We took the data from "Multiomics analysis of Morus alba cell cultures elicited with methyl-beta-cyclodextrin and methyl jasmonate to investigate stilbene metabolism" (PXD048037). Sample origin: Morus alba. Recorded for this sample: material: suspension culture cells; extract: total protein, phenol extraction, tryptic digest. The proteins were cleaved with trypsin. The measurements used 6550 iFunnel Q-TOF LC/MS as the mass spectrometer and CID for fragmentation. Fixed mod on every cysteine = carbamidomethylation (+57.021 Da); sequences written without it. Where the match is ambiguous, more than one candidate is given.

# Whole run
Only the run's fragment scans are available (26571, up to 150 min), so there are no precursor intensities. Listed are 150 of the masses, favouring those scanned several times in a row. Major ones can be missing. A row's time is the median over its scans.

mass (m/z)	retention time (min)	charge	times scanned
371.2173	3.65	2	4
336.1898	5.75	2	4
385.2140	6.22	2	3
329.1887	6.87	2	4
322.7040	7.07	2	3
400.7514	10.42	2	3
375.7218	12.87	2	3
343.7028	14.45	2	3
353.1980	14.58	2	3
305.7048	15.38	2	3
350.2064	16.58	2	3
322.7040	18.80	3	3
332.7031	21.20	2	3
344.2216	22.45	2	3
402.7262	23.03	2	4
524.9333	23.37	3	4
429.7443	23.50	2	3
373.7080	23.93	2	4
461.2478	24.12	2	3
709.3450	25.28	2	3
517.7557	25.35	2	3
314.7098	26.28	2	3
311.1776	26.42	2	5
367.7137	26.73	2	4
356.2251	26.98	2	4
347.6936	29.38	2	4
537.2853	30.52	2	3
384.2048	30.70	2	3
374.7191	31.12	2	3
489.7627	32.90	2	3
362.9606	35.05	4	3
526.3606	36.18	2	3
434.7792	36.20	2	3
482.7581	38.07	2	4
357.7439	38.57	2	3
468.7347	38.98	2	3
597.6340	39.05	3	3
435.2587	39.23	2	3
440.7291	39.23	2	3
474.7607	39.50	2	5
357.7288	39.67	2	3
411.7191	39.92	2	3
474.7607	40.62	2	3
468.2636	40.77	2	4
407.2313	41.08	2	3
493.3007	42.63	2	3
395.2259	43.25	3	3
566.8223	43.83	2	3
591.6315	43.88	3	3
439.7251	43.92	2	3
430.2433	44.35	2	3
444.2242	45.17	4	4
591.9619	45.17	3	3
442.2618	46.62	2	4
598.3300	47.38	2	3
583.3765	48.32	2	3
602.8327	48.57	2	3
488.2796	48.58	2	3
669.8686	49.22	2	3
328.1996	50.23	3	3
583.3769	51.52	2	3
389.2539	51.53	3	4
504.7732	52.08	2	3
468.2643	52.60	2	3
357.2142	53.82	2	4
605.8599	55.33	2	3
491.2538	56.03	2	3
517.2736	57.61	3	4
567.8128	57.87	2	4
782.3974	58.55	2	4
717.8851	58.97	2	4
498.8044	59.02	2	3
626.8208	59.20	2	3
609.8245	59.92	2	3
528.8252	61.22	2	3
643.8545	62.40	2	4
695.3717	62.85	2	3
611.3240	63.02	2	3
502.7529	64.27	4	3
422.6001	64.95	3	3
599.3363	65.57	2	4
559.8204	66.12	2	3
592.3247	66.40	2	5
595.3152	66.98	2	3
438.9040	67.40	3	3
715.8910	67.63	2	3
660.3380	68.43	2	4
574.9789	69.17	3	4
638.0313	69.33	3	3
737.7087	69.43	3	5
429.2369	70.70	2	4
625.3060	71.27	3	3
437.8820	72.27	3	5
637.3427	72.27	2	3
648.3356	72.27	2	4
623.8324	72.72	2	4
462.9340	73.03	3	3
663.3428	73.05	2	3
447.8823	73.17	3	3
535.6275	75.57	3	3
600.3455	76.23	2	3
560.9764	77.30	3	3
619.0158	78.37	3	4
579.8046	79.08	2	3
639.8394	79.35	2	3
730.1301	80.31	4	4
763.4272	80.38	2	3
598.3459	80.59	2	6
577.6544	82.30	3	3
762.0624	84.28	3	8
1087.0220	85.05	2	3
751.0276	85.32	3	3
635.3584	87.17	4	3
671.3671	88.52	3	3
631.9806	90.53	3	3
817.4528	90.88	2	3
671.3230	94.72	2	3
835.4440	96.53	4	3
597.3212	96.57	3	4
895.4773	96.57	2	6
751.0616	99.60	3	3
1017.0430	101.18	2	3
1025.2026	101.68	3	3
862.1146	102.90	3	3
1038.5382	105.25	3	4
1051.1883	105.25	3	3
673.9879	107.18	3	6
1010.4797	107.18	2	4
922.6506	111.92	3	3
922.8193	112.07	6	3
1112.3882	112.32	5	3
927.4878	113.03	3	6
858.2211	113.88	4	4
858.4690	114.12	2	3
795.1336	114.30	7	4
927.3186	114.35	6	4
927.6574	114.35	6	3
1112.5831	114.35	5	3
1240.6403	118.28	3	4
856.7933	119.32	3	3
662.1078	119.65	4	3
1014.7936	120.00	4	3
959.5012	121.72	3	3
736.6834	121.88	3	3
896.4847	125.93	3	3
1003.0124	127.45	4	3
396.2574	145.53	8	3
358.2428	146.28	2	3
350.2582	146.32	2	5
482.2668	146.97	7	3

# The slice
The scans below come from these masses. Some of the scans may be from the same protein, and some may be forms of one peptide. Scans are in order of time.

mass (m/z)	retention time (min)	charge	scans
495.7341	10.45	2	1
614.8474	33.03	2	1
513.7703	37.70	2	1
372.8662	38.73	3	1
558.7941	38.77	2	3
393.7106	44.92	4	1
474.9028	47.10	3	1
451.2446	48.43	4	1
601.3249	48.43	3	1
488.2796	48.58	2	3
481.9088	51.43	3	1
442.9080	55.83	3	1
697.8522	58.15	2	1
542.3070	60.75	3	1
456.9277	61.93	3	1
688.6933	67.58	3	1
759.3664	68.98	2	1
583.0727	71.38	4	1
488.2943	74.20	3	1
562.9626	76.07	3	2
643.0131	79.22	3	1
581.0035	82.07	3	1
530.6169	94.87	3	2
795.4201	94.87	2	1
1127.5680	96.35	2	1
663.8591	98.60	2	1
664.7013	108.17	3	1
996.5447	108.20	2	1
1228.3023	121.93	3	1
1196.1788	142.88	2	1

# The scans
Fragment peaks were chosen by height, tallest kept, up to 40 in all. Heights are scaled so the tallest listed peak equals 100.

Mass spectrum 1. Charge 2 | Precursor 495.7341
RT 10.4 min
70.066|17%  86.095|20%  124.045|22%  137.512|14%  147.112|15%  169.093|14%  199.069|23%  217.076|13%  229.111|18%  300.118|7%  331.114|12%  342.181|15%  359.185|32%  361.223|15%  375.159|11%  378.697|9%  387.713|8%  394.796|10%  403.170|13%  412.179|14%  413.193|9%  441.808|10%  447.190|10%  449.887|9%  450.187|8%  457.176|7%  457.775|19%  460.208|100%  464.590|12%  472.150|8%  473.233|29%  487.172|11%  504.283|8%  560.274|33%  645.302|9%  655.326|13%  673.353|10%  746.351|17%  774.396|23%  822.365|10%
Ion assignments: 147.112 y1 +K, 359.185 y3 +PD, 473.233 y4 +N, 560.274 y5 +S, 673.353 y6 +L, 774.396 y7 +T, 378.697 y7-H2O 2+, 199.069 b2-H2O, 300.118 b3-H2O, 70.066 immonium P, 86.095 immonium L/I
Interpretation: ESTLSNPDK [probable, 90%]

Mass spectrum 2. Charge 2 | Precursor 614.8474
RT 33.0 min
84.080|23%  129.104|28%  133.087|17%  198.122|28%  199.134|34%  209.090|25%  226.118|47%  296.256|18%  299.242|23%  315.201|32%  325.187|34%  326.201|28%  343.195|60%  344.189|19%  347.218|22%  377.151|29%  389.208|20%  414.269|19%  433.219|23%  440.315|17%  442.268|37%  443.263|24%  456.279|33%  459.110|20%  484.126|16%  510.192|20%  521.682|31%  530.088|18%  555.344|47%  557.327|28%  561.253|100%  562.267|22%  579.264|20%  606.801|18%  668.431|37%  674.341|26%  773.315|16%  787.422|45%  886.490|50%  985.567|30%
Ion assignments: 389.208 y4, 561.253 y6 +GD, 674.341 y7 +L, 787.422 y8 +I, 886.490 y9 +V, 985.567 y10 +V, 557.327 y11 2+ +K, 343.195 b3 +DKV, 442.268 b4 +V, 555.344 b5 +I, 668.431 b6 +L, 226.118 b2-H2O, 325.187 b3-H2O, 326.201 b6-NH3 2+, 315.201 a3, 414.269 a4, 440.315 KVVI internal, 84.080 immonium K-NH3
Interpretation: DKVVILGDGNAK [confident, 99%]

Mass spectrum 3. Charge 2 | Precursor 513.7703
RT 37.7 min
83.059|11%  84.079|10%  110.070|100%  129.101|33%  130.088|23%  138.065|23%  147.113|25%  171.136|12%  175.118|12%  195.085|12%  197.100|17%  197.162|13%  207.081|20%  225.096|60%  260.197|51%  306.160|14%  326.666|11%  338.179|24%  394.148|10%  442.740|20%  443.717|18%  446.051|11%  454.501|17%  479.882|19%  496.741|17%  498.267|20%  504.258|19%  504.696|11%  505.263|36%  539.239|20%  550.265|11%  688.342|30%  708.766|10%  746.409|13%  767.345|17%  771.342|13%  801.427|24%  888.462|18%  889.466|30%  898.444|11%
Ion assignments: 147.113 y1 +K, 260.197 y2 +L, 539.239 b4, 326.666 b5 2+ +I, 767.345 b6 +D, 129.101 y1-H2O, 130.088 y1-NH3, 505.263 prec-NH3 2+, 110.070 immonium H
Interpretation: HQCIIDLK [probable, 90%]
Likely interfering peptide: HSLPDGLMR, charge 2, m/z 513.26; its peaks: 175.118 y1, 225.096 b2, 306.160 y2, 338.179 b3, 550.265 b5, 688.342 y6, 801.427 y7, 888.462 y8

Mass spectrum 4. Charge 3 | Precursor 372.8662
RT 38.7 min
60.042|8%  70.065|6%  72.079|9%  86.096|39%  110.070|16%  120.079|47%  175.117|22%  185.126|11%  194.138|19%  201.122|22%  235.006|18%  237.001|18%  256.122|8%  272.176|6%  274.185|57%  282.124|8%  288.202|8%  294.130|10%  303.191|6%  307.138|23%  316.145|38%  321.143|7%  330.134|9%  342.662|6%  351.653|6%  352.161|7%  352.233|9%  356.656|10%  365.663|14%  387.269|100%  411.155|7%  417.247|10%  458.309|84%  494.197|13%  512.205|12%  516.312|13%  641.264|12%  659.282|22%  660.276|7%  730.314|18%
Ion assignments: 175.117 y1 +R, 274.185 y2 +V, 387.269 y3 +L, 194.138 y3 2+, 458.309 y4 +A, 303.191 y5 2+ +F, 282.124 b3 +SGH, 411.155 b4 +E, 512.205 b5 +T, 659.282 b6 +F, 730.314 b7 +A, 365.663 b7 2+, 494.197 b5-H2O, 641.264 b6-H2O, 321.143 b6-H2O 2+, 356.656 b7-H2O 2+, 185.126 AL internal, 72.079 immonium V, 86.096 immonium L/I, 110.070 immonium H, 120.079 immonium F
Interpretation: SGHETFALVR [confident, 99%]

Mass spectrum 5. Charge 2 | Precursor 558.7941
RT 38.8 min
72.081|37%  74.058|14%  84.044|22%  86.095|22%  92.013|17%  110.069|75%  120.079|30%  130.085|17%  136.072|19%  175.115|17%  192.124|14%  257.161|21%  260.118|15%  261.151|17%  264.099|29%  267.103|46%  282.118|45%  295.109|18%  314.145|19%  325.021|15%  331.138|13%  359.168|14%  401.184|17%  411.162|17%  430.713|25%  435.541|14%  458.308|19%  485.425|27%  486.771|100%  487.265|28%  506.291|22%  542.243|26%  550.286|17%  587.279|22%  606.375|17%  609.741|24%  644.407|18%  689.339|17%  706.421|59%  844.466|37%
The same neutral mass as scan 4, at another charge and at about the same time. Shared peaks include that scan's b3, b4 and y4.
Ion assignments: 458.308 y4, 706.421 y6 +TF, 486.771 y8 2+ +HE, 282.118 b3 +SGH, 411.162 b4 +E, 257.161 y2-NH3, 550.286 prec-NH3 2+, 72.081 immonium V, 84.044 immonium E-H2O, 86.095 immonium L/I, 110.069 immonium H, 120.079 immonium F
Interpretation: SGHETFALVR [probable, 90%]

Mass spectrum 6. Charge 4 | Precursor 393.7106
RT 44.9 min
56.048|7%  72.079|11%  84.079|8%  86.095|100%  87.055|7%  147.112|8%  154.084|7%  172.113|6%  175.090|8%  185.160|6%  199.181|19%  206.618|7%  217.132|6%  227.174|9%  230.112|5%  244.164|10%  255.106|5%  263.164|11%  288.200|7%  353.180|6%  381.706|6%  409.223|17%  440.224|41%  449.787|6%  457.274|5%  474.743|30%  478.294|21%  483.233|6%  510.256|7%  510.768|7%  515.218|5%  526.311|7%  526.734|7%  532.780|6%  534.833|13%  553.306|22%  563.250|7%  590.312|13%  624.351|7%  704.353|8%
Ion assignments: 147.112 y1 +K, 590.312 y5, 704.353 y6 +N, 409.223 y7 2+ +L, 474.743 y8 2+ +M, 510.256 y9 2+ +A, 440.224 b4, 553.306 b5 +L, 624.351 b6 +A, 457.274 y4-H2O, 255.106 b2-NH3, 84.079 immonium K-NH3, 86.095 immonium L/I, 87.055 immonium N
Interpretation: DRPALAMLNDAEKK [confident, 99%]

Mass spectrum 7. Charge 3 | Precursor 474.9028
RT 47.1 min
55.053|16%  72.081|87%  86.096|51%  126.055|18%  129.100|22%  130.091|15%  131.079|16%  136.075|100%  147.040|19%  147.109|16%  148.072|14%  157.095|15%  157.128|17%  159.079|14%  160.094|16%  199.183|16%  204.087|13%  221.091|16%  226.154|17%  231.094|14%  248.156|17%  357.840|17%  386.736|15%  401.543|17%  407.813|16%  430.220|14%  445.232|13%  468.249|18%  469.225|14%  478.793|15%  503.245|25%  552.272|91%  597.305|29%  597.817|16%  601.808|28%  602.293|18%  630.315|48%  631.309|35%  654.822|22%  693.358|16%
Ion assignments: 248.156 y2 +TK, 445.232 y7 2+, 552.272 y9 2+ +VD, 601.808 y10 2+ +V, 630.315 y11 2+ +G, 221.091 b2 +YG, 129.100 y1-H2O, 469.225 prec-NH3 3+, 72.081 immonium V, 136.075 immonium Y
Interpretation: YGVVDEHFEVTK [probable, 90%]

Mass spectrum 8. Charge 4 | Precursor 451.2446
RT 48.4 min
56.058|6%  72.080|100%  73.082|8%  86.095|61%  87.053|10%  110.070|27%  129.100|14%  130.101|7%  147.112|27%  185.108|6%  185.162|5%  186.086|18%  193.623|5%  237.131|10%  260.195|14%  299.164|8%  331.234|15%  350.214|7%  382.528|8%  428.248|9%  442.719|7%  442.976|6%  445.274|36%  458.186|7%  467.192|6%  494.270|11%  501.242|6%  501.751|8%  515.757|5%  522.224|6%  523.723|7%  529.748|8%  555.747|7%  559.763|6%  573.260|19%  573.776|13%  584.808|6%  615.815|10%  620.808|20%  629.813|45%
Ion assignments: 147.112 y1 +K, 260.195 y2 +I, 331.234 y3 +A, 445.274 y4 +N, 350.214 b3 +LVH, 501.242 b9 2+, 529.748 b10 2+ +G, 573.260 b11 2+ +S, 629.813 b12 2+ +L, 129.100 y1-H2O, 428.248 y4-NH3, 620.808 b12-H2O 2+, 185.162 a2, 186.086 NA internal, 237.131 VH internal, 458.186 DLND internal, 72.080 immonium V, 86.095 immonium L/I, 87.053 immonium N, 110.070 immonium H, 73.082 immonium V iso1
Interpretation: LVHGDLNDHGSLVNAIK [confident, 99%]

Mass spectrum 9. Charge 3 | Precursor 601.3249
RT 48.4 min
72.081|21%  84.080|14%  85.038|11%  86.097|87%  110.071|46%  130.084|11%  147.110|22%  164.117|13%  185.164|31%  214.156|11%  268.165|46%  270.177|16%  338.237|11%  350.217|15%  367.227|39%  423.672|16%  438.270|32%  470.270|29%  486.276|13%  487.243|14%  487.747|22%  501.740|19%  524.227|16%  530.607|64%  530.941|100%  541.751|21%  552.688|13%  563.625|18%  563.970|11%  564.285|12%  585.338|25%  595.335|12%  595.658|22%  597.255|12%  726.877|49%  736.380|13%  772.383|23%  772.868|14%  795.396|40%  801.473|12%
Ion assignments: 147.110 y1 +K, 801.473 y8, 726.877 y14 2+, 795.396 y15 2+ +H, 563.625 y16 3+ +V, 350.217 b3 +LVH, 736.380 b14 2+, 130.084 y1-NH3, 185.164 a2, 595.658 prec-NH3 3+, 72.081 immonium V, 84.080 immonium K-NH3, 86.097 immonium L/I, 110.071 immonium H
Interpretation: LVHGDLNDHGSLVNAIK [probable, 90%]

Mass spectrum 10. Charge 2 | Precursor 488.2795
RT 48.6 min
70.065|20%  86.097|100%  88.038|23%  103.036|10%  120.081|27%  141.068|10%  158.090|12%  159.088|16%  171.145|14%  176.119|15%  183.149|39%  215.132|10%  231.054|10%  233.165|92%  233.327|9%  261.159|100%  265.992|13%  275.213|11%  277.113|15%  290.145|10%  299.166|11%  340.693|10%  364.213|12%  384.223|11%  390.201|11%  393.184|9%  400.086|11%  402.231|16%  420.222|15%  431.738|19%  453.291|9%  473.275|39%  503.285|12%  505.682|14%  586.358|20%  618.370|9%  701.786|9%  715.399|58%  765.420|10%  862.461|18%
Ion assignments: 402.231 y4, 473.275 y5 +A, 586.358 y6 +I, 715.399 y7 +E, 862.461 y8 +F, 431.738 y8 2+, 261.159 b2 +IF, 390.201 b3 +E, 503.285 b4 +I, 384.223 y4-H2O, 233.165 a2, 70.065 immonium P, 86.097 immonium L/I, 120.081 immonium F
Interpretation: IFEIAPSAK [confident, 98%]

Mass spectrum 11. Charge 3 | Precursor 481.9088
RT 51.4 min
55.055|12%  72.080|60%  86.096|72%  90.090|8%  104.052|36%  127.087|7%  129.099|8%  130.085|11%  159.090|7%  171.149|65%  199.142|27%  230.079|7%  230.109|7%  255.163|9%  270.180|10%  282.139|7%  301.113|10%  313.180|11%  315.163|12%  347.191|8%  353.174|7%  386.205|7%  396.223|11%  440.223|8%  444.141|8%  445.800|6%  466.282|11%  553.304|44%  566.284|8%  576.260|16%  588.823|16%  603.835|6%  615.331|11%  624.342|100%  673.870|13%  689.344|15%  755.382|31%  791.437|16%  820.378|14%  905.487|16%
Relative to scan 6, the neutral mass is about 128.11 Da lighter. The peaks in common include scan 6's b4, b5 and b6.
Ion assignments: 347.191 y3 +AEK, 576.260 y5 +ND, 689.344 y6 +L, 820.378 y7 +M, 440.223 b4, 553.304 b5 +L, 624.342 b6 +A, 755.382 b7 +M, 130.085 y1-NH3, 301.113 NDA internal, 86.096 immonium L/I, 104.052 immonium M
Interpretation: DRPALAMLNDAEK [probable, 90%]

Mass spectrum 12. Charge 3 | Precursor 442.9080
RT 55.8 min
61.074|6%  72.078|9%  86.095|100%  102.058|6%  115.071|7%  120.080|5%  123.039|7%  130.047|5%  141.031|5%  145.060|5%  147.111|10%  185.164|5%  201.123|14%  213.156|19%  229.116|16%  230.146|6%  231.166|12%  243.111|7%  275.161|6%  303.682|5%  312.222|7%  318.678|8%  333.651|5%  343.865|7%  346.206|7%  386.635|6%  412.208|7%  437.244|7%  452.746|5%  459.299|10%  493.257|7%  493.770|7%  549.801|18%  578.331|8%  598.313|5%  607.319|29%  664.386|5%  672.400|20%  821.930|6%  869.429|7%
Ion assignments: 147.111 y1 +K, 346.206 y3 +AQ, 459.299 y4 +L, 230.146 y4 2+, 303.682 y5 2+ +F, 493.257 y9 2+, 549.801 y10 2+ +L, 607.319 y11 2+ +D, 229.116 b2 +LD, 598.313 y11-H2O 2+, 201.123 a2, 86.095 immonium L/I, 120.080 immonium F
Interpretation: LDLHNAGFLAQK [confident, 99%]

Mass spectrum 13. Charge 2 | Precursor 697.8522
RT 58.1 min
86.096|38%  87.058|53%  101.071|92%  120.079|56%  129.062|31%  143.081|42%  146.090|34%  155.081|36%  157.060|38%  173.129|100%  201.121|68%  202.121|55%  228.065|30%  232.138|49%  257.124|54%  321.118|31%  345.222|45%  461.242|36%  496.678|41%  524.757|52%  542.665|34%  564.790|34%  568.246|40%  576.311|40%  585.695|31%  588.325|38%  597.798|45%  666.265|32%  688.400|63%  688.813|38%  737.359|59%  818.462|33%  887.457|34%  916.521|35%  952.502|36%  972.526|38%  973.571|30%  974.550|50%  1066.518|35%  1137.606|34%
Ion assignments: 232.138 y2 +GR, 345.222 y3 +L, 737.359 y6 +NYD, 597.798 y10 2+, 201.121 b2 +SL, 524.757 y9-NH3 2+, 173.129 a2, 86.096 immonium L/I
Interpretation: SLENTLNYDLGR [unlikely, 35%]

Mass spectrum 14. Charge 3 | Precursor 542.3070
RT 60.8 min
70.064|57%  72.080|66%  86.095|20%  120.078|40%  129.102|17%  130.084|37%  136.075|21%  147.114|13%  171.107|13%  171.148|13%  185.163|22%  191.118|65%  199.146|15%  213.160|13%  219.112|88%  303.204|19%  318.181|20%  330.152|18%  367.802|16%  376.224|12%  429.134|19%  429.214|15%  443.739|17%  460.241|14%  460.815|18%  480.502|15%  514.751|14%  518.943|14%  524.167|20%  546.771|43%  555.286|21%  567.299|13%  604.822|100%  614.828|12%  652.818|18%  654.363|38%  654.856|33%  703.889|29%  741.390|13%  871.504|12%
Ion assignments: 147.114 y1 +K, 303.204 y3 +GV, 555.286 y12 2+, 604.822 y13 2+ +V, 654.363 y14 2+ +V, 703.889 y15 2+ +V, 219.112 b2 +AF, 318.181 b3 +V, 129.102 y1-H2O, 130.084 y1-NH3, 546.771 y12-NH3 2+, 191.118 a2, 171.148 VV-CO internal, 199.146 VV internal, 72.080 immonium V, 86.095 immonium L/I, 120.078 immonium F
Interpretation: AFVVVGDGNGHVGLGVK [probable, 90%]

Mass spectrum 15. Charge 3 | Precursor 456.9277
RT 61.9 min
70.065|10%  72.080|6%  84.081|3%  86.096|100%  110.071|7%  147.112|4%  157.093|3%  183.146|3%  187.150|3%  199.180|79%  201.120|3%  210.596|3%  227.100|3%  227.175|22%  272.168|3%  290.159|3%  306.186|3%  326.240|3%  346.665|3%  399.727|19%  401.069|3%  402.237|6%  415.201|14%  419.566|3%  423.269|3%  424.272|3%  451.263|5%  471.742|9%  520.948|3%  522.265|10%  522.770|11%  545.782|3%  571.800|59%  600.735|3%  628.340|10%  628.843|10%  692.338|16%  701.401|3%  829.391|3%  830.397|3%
Ion assignments: 692.338 y6, 829.391 y7 +H, 415.201 y7 2+, 471.742 y8 2+ +I, 522.265 y9 2+ +T, 571.800 y10 2+ +V, 628.340 y11 2+ +I, 227.175 b2 +LI, 326.240 b3 +V, 199.180 a2, 451.263 VTIH internal, 70.065 immonium P, 72.080 immonium V, 86.096 immonium L/I, 110.071 immonium H, 522.770 y9 2+ iso1, 628.843 y11 2+ iso1, 830.397 y7 iso1
Interpretation: LIVTIHPSFGER [confident, 99%]

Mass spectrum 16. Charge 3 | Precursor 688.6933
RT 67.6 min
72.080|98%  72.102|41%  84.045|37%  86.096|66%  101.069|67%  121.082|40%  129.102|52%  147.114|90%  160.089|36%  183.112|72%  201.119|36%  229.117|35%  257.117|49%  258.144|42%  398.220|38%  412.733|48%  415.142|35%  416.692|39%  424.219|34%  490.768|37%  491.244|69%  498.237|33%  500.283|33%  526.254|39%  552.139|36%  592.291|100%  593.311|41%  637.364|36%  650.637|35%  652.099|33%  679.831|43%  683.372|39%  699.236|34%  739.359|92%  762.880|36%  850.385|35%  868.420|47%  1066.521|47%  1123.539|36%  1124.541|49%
Ion assignments: 147.114 y1 +K, 491.244 y4 +DQT, 592.291 y5 +T, 739.359 y6 +F, 498.237 y8 2+ +QQ, 1066.521 y9 +A, 1123.539 y10 +G, 129.102 y1-H2O, 850.385 y7-NH3, 424.219 b4-H2O, 637.364 b6-NH3, 101.069 a1, 258.144 TVG internal, 72.080 immonium V, 84.045 immonium Q-NH3, 86.096 immonium L/I, 1124.541 y10 iso1
Interpretation: QVDVVISTVGAQQFTDQTK [probable, 90%]

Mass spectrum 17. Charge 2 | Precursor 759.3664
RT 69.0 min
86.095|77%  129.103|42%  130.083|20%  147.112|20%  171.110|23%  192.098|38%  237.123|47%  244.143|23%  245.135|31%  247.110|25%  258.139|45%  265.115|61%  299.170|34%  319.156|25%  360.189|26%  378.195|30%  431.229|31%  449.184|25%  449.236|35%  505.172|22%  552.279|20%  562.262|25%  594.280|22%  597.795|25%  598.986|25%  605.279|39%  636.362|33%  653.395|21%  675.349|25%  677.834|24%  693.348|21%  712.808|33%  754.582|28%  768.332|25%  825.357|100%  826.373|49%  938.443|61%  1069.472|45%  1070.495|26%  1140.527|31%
Ion assignments: 147.112 y1 +K, 605.279 y5, 768.332 y6 +Y, 825.357 y7 +G, 938.443 y8 +L, 1069.472 y9 +M, 1140.527 y10 +A, 677.834 y12 2+ +TI, 265.115 b2 +YT, 378.195 b3 +I, 449.236 b4 +A, 693.348 b6 +ML, 129.103 y1-H2O, 130.083 y1-NH3, 258.139 y2-H2O, 247.110 b2-H2O, 360.189 b3-H2O, 431.229 b4-H2O, 562.262 b5-H2O, 675.349 b6-H2O, 237.123 a2, 171.110 LG internal, 86.095 immonium L/I
Interpretation: YTIAMLGYAEEEK [confident, 99%]

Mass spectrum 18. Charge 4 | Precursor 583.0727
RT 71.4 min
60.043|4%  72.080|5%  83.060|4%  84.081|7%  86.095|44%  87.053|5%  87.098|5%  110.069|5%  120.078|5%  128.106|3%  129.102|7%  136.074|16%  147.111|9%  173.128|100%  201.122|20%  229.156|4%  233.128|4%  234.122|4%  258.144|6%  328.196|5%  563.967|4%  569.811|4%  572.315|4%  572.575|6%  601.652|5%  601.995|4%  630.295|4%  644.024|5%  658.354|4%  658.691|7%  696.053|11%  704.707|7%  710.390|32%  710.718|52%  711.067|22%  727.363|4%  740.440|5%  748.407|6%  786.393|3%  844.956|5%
Ion assignments: no assignments
Interpretation: no confident match

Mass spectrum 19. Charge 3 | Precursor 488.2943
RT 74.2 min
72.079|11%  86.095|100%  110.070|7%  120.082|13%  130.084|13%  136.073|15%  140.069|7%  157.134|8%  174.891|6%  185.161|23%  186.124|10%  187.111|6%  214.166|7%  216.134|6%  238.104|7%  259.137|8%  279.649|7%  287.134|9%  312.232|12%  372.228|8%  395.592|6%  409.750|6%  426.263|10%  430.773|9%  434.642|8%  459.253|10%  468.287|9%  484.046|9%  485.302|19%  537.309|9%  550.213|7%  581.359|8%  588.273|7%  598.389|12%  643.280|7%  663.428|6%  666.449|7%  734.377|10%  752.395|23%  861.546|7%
Ion assignments: 537.309 y5, 752.395 y8 +GGT, 259.137 b2 +SK[+43.0058], 372.228 b3 +I, 485.302 b4 +L, 598.389 b5 +I, 130.084 y1-NH3, 186.124 y2-H2O, 187.111 y2-NH3, 734.377 y8-H2O, 468.287 b4-NH3, 581.359 b5-NH3, 86.095 immonium L/I, 136.073 immonium Y
Interpretation: SK[+43.0058]ILIIGGTGYIGK [unlikely, 25%]; alternatively [+43.0058]-SKILIIGGTGYIGK [unlikely, 10%]
The fragments leave the site open.

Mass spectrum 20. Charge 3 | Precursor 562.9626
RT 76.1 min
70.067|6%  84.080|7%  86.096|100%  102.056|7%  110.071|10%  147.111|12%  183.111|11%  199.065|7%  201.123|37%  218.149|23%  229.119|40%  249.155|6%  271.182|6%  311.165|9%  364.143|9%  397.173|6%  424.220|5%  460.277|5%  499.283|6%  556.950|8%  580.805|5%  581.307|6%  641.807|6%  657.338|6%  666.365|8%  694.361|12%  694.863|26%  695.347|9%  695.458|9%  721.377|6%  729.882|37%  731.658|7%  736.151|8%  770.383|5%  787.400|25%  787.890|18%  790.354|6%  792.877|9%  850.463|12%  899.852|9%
Ion assignments: 147.111 y1 +K, 218.149 y2 +A, 460.277 y4 +LE, 580.805 y10 2+, 694.361 y13 2+ +GGI, 729.882 y14 2+ +A, 787.400 y15 2+ +D, 229.119 b2 +LD, 657.338 y12-NH3 2+, 721.377 y14-NH3 2+, 201.123 a2, 556.950 prec-H2O 3+, 84.080 immonium K-NH3, 86.096 immonium L/I, 102.056 immonium E, 110.071 immonium H, 581.307 y10 2+ iso1
Interpretation: LDAGGILSHSFELEAK [probable, 90%]

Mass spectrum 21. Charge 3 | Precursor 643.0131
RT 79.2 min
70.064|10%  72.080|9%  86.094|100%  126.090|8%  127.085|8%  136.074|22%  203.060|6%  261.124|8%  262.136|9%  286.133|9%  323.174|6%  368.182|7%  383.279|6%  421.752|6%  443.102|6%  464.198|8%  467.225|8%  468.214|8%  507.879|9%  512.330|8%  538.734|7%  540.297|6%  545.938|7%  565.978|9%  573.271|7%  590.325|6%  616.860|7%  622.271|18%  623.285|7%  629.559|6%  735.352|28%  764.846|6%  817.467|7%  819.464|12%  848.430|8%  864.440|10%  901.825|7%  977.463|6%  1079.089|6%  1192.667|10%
Ion assignments: 262.136 y2 +DK, 464.198 y4 +SD, 622.271 y6 +SA, 735.352 y7 +L, 368.182 y7 2+, 848.430 y8 +L, 819.464 b8, 540.297 b10 2+ +PY, 1192.667 b11 +L, 261.124 PY internal, 70.064 immonium P, 72.080 immonium V, 86.094 immonium L/I, 136.074 immonium Y
Interpretation: SLAVHPTLPYLLSASDDK [probable, 90%]

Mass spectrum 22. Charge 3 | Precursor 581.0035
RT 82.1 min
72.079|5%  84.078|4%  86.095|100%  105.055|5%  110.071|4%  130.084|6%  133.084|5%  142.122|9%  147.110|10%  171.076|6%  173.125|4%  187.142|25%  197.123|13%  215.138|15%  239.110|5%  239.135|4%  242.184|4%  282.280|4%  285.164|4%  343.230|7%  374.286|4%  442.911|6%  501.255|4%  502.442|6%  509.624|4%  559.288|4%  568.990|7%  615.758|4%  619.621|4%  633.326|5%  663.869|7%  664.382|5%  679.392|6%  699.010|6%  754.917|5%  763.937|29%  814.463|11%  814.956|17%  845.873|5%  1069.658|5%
Ion assignments: 147.110 y1 +K, 343.230 y3 +PV, 1069.658 y9, 663.869 y11 2+ +EQ, 763.937 y13 2+ +SL, 509.624 y13 3+, 814.463 y14 2+ +T, 215.138 b2 +IT, 130.084 y1-NH3, 754.917 y13-H2O 2+, 187.142 a2, 72.079 immonium V, 86.095 immonium L/I, 110.071 immonium H
Interpretation: ITSLEQIYLHSLPVK [probable, 90%]

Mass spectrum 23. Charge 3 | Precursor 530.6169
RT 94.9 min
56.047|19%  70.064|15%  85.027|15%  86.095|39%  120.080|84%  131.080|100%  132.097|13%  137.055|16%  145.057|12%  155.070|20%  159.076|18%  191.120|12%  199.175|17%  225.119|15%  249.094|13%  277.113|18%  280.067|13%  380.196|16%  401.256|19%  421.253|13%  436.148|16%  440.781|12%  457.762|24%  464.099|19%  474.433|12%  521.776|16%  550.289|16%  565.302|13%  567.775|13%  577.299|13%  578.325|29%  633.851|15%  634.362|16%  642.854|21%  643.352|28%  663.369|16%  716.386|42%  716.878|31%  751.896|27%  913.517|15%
Ion assignments: 421.253 y3 +FVR, 550.289 y4 +E, 663.369 y5 +I, 913.517 y7 +HI, 521.776 y8 2+ +E, 578.325 y9 2+ +L, 642.854 y10 2+ +E, 716.386 y11 2+ +F, 751.896 y12 2+ +A, 159.076 b2 +SA, 633.851 y10-H2O 2+, 131.080 a2, 86.095 immonium L/I, 120.080 immonium F, 643.352 y10 2+ iso1
Interpretation: SAFELEHIIEFVR [confident, 99%]

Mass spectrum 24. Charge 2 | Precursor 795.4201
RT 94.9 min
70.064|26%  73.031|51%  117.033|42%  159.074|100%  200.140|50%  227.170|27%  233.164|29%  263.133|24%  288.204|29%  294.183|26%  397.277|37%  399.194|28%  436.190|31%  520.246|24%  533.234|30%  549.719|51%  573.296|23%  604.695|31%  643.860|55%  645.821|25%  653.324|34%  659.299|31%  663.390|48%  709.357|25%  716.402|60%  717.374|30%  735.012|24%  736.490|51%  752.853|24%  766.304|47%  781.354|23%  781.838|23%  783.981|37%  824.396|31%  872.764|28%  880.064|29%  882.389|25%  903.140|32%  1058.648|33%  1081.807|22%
Ion assignments: 663.390 y5, 159.074 b2 +SA, 659.299 b6-H2O
Interpretation: SAFELEHIIEFVR [possible, 60%]

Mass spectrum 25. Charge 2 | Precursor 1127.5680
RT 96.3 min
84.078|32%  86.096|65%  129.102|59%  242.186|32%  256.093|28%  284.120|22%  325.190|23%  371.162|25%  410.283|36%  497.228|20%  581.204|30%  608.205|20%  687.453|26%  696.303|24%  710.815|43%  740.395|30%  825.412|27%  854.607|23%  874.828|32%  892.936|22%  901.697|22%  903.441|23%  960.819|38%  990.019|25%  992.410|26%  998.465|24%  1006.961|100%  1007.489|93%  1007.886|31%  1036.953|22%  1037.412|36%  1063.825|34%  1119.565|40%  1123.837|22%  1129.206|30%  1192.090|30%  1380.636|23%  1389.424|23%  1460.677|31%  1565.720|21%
Ion assignments: 242.186 b2 +IK, 410.283 b4 +PA, 740.395 b7 +DNT, 903.441 b8 +Y, 1380.636 b12, 129.102 y1-H2O, 998.465 y17-NH3 2+, 1119.565 b10-H2O, 86.096 immonium L/I
Interpretation: IKPADNTYSFNELVSLWEK [possible, 45%]

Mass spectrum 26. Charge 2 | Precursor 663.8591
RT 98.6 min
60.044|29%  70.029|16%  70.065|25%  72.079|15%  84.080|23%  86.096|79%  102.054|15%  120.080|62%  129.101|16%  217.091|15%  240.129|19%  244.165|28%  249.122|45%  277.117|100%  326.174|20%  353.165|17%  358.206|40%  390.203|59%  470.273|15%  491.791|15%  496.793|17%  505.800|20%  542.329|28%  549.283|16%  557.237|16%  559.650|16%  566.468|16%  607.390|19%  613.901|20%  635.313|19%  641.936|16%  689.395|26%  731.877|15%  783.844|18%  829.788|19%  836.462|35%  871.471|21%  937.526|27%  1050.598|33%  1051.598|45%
Ion assignments: 244.165 y2 +PK, 358.206 y3 +N, 542.329 y5 +AL, 689.395 y6 +F, 836.462 y7 +F, 937.526 y8 +T, 1050.598 y9 +L, 277.117 b2 +FE, 390.203 b3 +L, 129.101 y1-H2O, 249.122 a2, 70.065 immonium P, 84.080 immonium K-NH3, 86.096 immonium L/I, 102.054 immonium E, 120.080 immonium F
Interpretation: FELTFFALNPK [confident, 99%]

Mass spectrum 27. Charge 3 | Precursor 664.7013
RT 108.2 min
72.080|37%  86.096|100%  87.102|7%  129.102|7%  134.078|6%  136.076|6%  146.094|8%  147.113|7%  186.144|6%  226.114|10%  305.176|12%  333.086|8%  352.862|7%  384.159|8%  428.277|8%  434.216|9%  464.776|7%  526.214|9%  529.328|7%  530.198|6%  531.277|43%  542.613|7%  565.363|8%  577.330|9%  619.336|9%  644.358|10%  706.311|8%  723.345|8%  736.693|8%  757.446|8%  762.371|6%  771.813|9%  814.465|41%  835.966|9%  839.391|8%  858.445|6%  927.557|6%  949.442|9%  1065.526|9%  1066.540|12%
Ion assignments: 147.113 y1 +K, 531.277 y5, 644.358 y6 +I, 757.446 y7 +L, 814.465 y8 +G, 927.557 y9 +L, 723.345 b6, 1065.526 b10, 129.102 y1-H2O, 577.330 y12-NH3 2+, 706.311 b6-NH3, 949.442 b9-NH3, 72.080 immonium V, 86.096 immonium L/I, 136.076 immonium Y
Interpretation: ANNFLYVSGVLGLIPETGK [probable, 90%]

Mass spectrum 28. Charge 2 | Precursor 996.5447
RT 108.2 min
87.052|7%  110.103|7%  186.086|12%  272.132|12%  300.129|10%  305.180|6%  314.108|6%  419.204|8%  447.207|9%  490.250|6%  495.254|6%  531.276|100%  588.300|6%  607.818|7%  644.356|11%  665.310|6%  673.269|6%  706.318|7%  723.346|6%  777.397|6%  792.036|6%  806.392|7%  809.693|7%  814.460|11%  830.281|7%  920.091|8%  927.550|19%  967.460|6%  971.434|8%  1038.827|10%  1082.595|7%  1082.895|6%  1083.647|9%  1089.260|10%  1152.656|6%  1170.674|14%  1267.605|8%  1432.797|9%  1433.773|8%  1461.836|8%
Same neutral mass as scan 27, in a different charge state and at about the same time. The peaks in common include scan 27's b6, y5, y6, y8 and y9.
Ion assignments: 305.180 y3 +TGK, 531.276 y5 +PE, 644.356 y6 +I, 814.460 y8 +GL, 927.550 y9 +L, 1083.647 y11 +GV, 1170.674 y12 +S, 1432.797 y14 +YV, 186.086 b2 +AN, 300.129 b3 +N, 447.207 b4 +F, 723.346 b6 +LY, 1461.836 b14, 1152.656 y12-H2O, 706.318 b6-NH3, 272.132 a3, 419.204 a4
Interpretation: ANNFLYVSGVLGLIPETGK [confident, 99%]

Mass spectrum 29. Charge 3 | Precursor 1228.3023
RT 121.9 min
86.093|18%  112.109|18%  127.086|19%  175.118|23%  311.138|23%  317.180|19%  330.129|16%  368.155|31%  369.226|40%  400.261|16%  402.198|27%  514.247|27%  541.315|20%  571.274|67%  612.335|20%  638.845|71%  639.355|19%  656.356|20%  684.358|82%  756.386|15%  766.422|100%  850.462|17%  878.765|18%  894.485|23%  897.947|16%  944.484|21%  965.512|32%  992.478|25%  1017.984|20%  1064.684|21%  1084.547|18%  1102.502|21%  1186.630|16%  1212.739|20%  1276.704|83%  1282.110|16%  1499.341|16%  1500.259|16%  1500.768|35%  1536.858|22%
Ion assignments: 175.118 y1 +R, 369.226 y3 +PP, 541.315 y5 +TA, 612.335 y6 +A, 766.422 y8 +PG, 894.485 y9 +Q, 965.512 y10 +A, 1276.704 y13 +PTL, 638.845 y13 2+, 1536.858 y15 +FL, 850.462 y16 2+ +Y, 1500.259 y28 2+, 514.247 b5, 571.274 b6 +G, 684.358 b7 +I, 944.484 b9 +PY, 311.138 YF internal, 330.129 EAE internal, 402.198 SSNL internal, 1500.768 y28 2+ iso1
Interpretation: AIEAEGIPYTYVSSNLFAGYFLPTLAQPGATAPPR [probable, 90%]

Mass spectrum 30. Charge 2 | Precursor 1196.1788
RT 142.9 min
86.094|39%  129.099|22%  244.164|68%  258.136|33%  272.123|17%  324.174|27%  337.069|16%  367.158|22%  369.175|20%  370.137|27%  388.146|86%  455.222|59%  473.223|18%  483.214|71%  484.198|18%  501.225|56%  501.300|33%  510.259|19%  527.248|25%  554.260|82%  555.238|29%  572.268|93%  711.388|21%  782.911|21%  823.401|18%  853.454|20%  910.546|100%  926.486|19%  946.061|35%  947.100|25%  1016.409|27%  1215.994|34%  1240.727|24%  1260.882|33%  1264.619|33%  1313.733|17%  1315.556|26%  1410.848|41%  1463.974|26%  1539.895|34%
Ion assignments: 244.164 y2 +PK, 501.300 y5 +SAV, 1240.727 y12, 1410.848 y14 +GI, 910.546 y18 2+, 946.061 y19 2+ +A, 388.146 b4, 501.225 b5 +I, 572.268 b6 +A, 853.454 b9 +PAI, 370.137 b4-H2O, 483.214 b5-H2O, 484.198 b5-NH3, 554.260 b6-H2O, 555.238 b6-NH3, 86.094 immonium L/I
Interpretation: DANSIAPAIQGIDALIILTSAVPK [probable, 90%]

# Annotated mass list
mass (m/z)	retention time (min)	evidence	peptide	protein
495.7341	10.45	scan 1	ESTLSNPDK	NmrA-like domain-containing protein (W9QRT5)
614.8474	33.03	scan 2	DKVVILGDGNAK	NmrA-like domain-containing protein (W9QRT5)
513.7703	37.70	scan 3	HQCIIDLK	DNA damage-inducible protein 1 (W9RCT4)
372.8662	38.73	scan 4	SGHETFALVR	NmrA-like domain-containing protein (W9QRT5)
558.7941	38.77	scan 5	SGHETFALVR	NmrA-like domain-containing protein (W9QRT5)
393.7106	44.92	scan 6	DRPALAMLNDAEKK	Cysteine synthase (W9QLN4)
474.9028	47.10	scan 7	YGVVDEHFEVTK	Non-symbiotic hemoglobin (W9RPJ5)
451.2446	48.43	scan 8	LVHGDLNDHGSLVNAIK	NmrA-like domain-containing protein (W9QRT5)
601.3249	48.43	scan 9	LVHGDLNDHGSLVNAIK	NmrA-like domain-containing protein (W9QRT5)
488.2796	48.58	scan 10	IFEIAPSAK	Non-symbiotic hemoglobin (W9RPJ5)
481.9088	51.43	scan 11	DRPALAMLNDAEK	Cysteine synthase (W9QLN4)
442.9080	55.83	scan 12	LDLHNAGFLAQK	urease (W9RK76)
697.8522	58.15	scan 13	SLENTLNYDLGR (only a guess)	Beta'-coat protein (W9S4T4), if the peptide is right
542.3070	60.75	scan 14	AFVVVGDGNGHVGLGVK	Small ribosomal subunit protein uS5 (W9QVZ3)
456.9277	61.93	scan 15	LIVTIHPSFGER	Cysteine synthase (W9QLN4)
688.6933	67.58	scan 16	QVDVVISTVGAQQFTDQTK	NmrA-like domain-containing protein (W9QRT5)
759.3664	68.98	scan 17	YTIAMLGYAEEEK	Lactoylglutathione lyase (W9R364)
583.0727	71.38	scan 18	unlabelled	-
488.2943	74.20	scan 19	SK[+43.0058]ILIIGGTGYIGK (only a guess)	NmrA-like domain-containing protein (W9QRT5), if the peptide is right
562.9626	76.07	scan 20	LDAGGILSHSFELEAK	Translocon-associated protein subunit beta (W9R8U7)
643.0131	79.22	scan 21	SLAVHPTLPYLLSASDDK	Beta'-coat protein (W9S4T4)
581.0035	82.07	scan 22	ITSLEQIYLHSLPVK	Small ribosomal subunit protein uS5 (W9QVZ3)
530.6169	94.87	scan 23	SAFELEHIIEFVR	protein disulfide-isomerase (W9SCL0)
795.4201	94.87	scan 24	SAFELEHIIEFVR (uncertain)	protein disulfide-isomerase (W9SCL0), if the peptide is right
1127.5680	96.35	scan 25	IKPADNTYSFNELVSLWEK (only a guess)	NmrA-like domain-containing protein (W9QRT5), if the peptide is right
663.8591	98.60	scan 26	FELTFFALNPK	argininosuccinate synthase (W9S1K2)
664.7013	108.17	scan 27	ANNFLYVSGVLGLIPETGK	Uncharacterized protein (W9R0G1)
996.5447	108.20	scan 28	ANNFLYVSGVLGLIPETGK	Uncharacterized protein (W9R0G1)
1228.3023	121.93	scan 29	AIEAEGIPYTYVSSNLFAGYFLPTLAQPGATAPPR	NmrA-like domain-containing protein (W9QRT5)
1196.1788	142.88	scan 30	DANSIAPAIQGIDALIILTSAVPK	NAD(P)-binding domain-containing protein (W9SIH0)

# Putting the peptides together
- Scans 1, 2, 4, 5, 8, 9, 16 and 29: 6 peptides of NmrA-like domain-containing protein (L484_018564, W9QRT5, Morus notabilis). These scans cover residues 129-147, 161-196 and 241-287 of its 410 residues. Scans 19 and 25 may belong here too.
- Scans 6, 11 and 15: 3 peptides of Cysteine synthase (L484_012393, W9QLN4, Morus notabilis). These scans cover residues 98-111 and 338-349 of its 372 residues.
- Scans 7 and 10: 2 peptides of Non-symbiotic hemoglobin (L484_026969, W9RPJ5, Morus notabilis). These scans cover residues 40-48 and 109-120 of its 162 residues.
- Scans 14 and 22: 2 peptides of Small ribosomal subunit protein uS5 (L484_005567, W9QVZ3, Morus notabilis). These scans cover residues 58-72 and 109-125 of its 274 residues.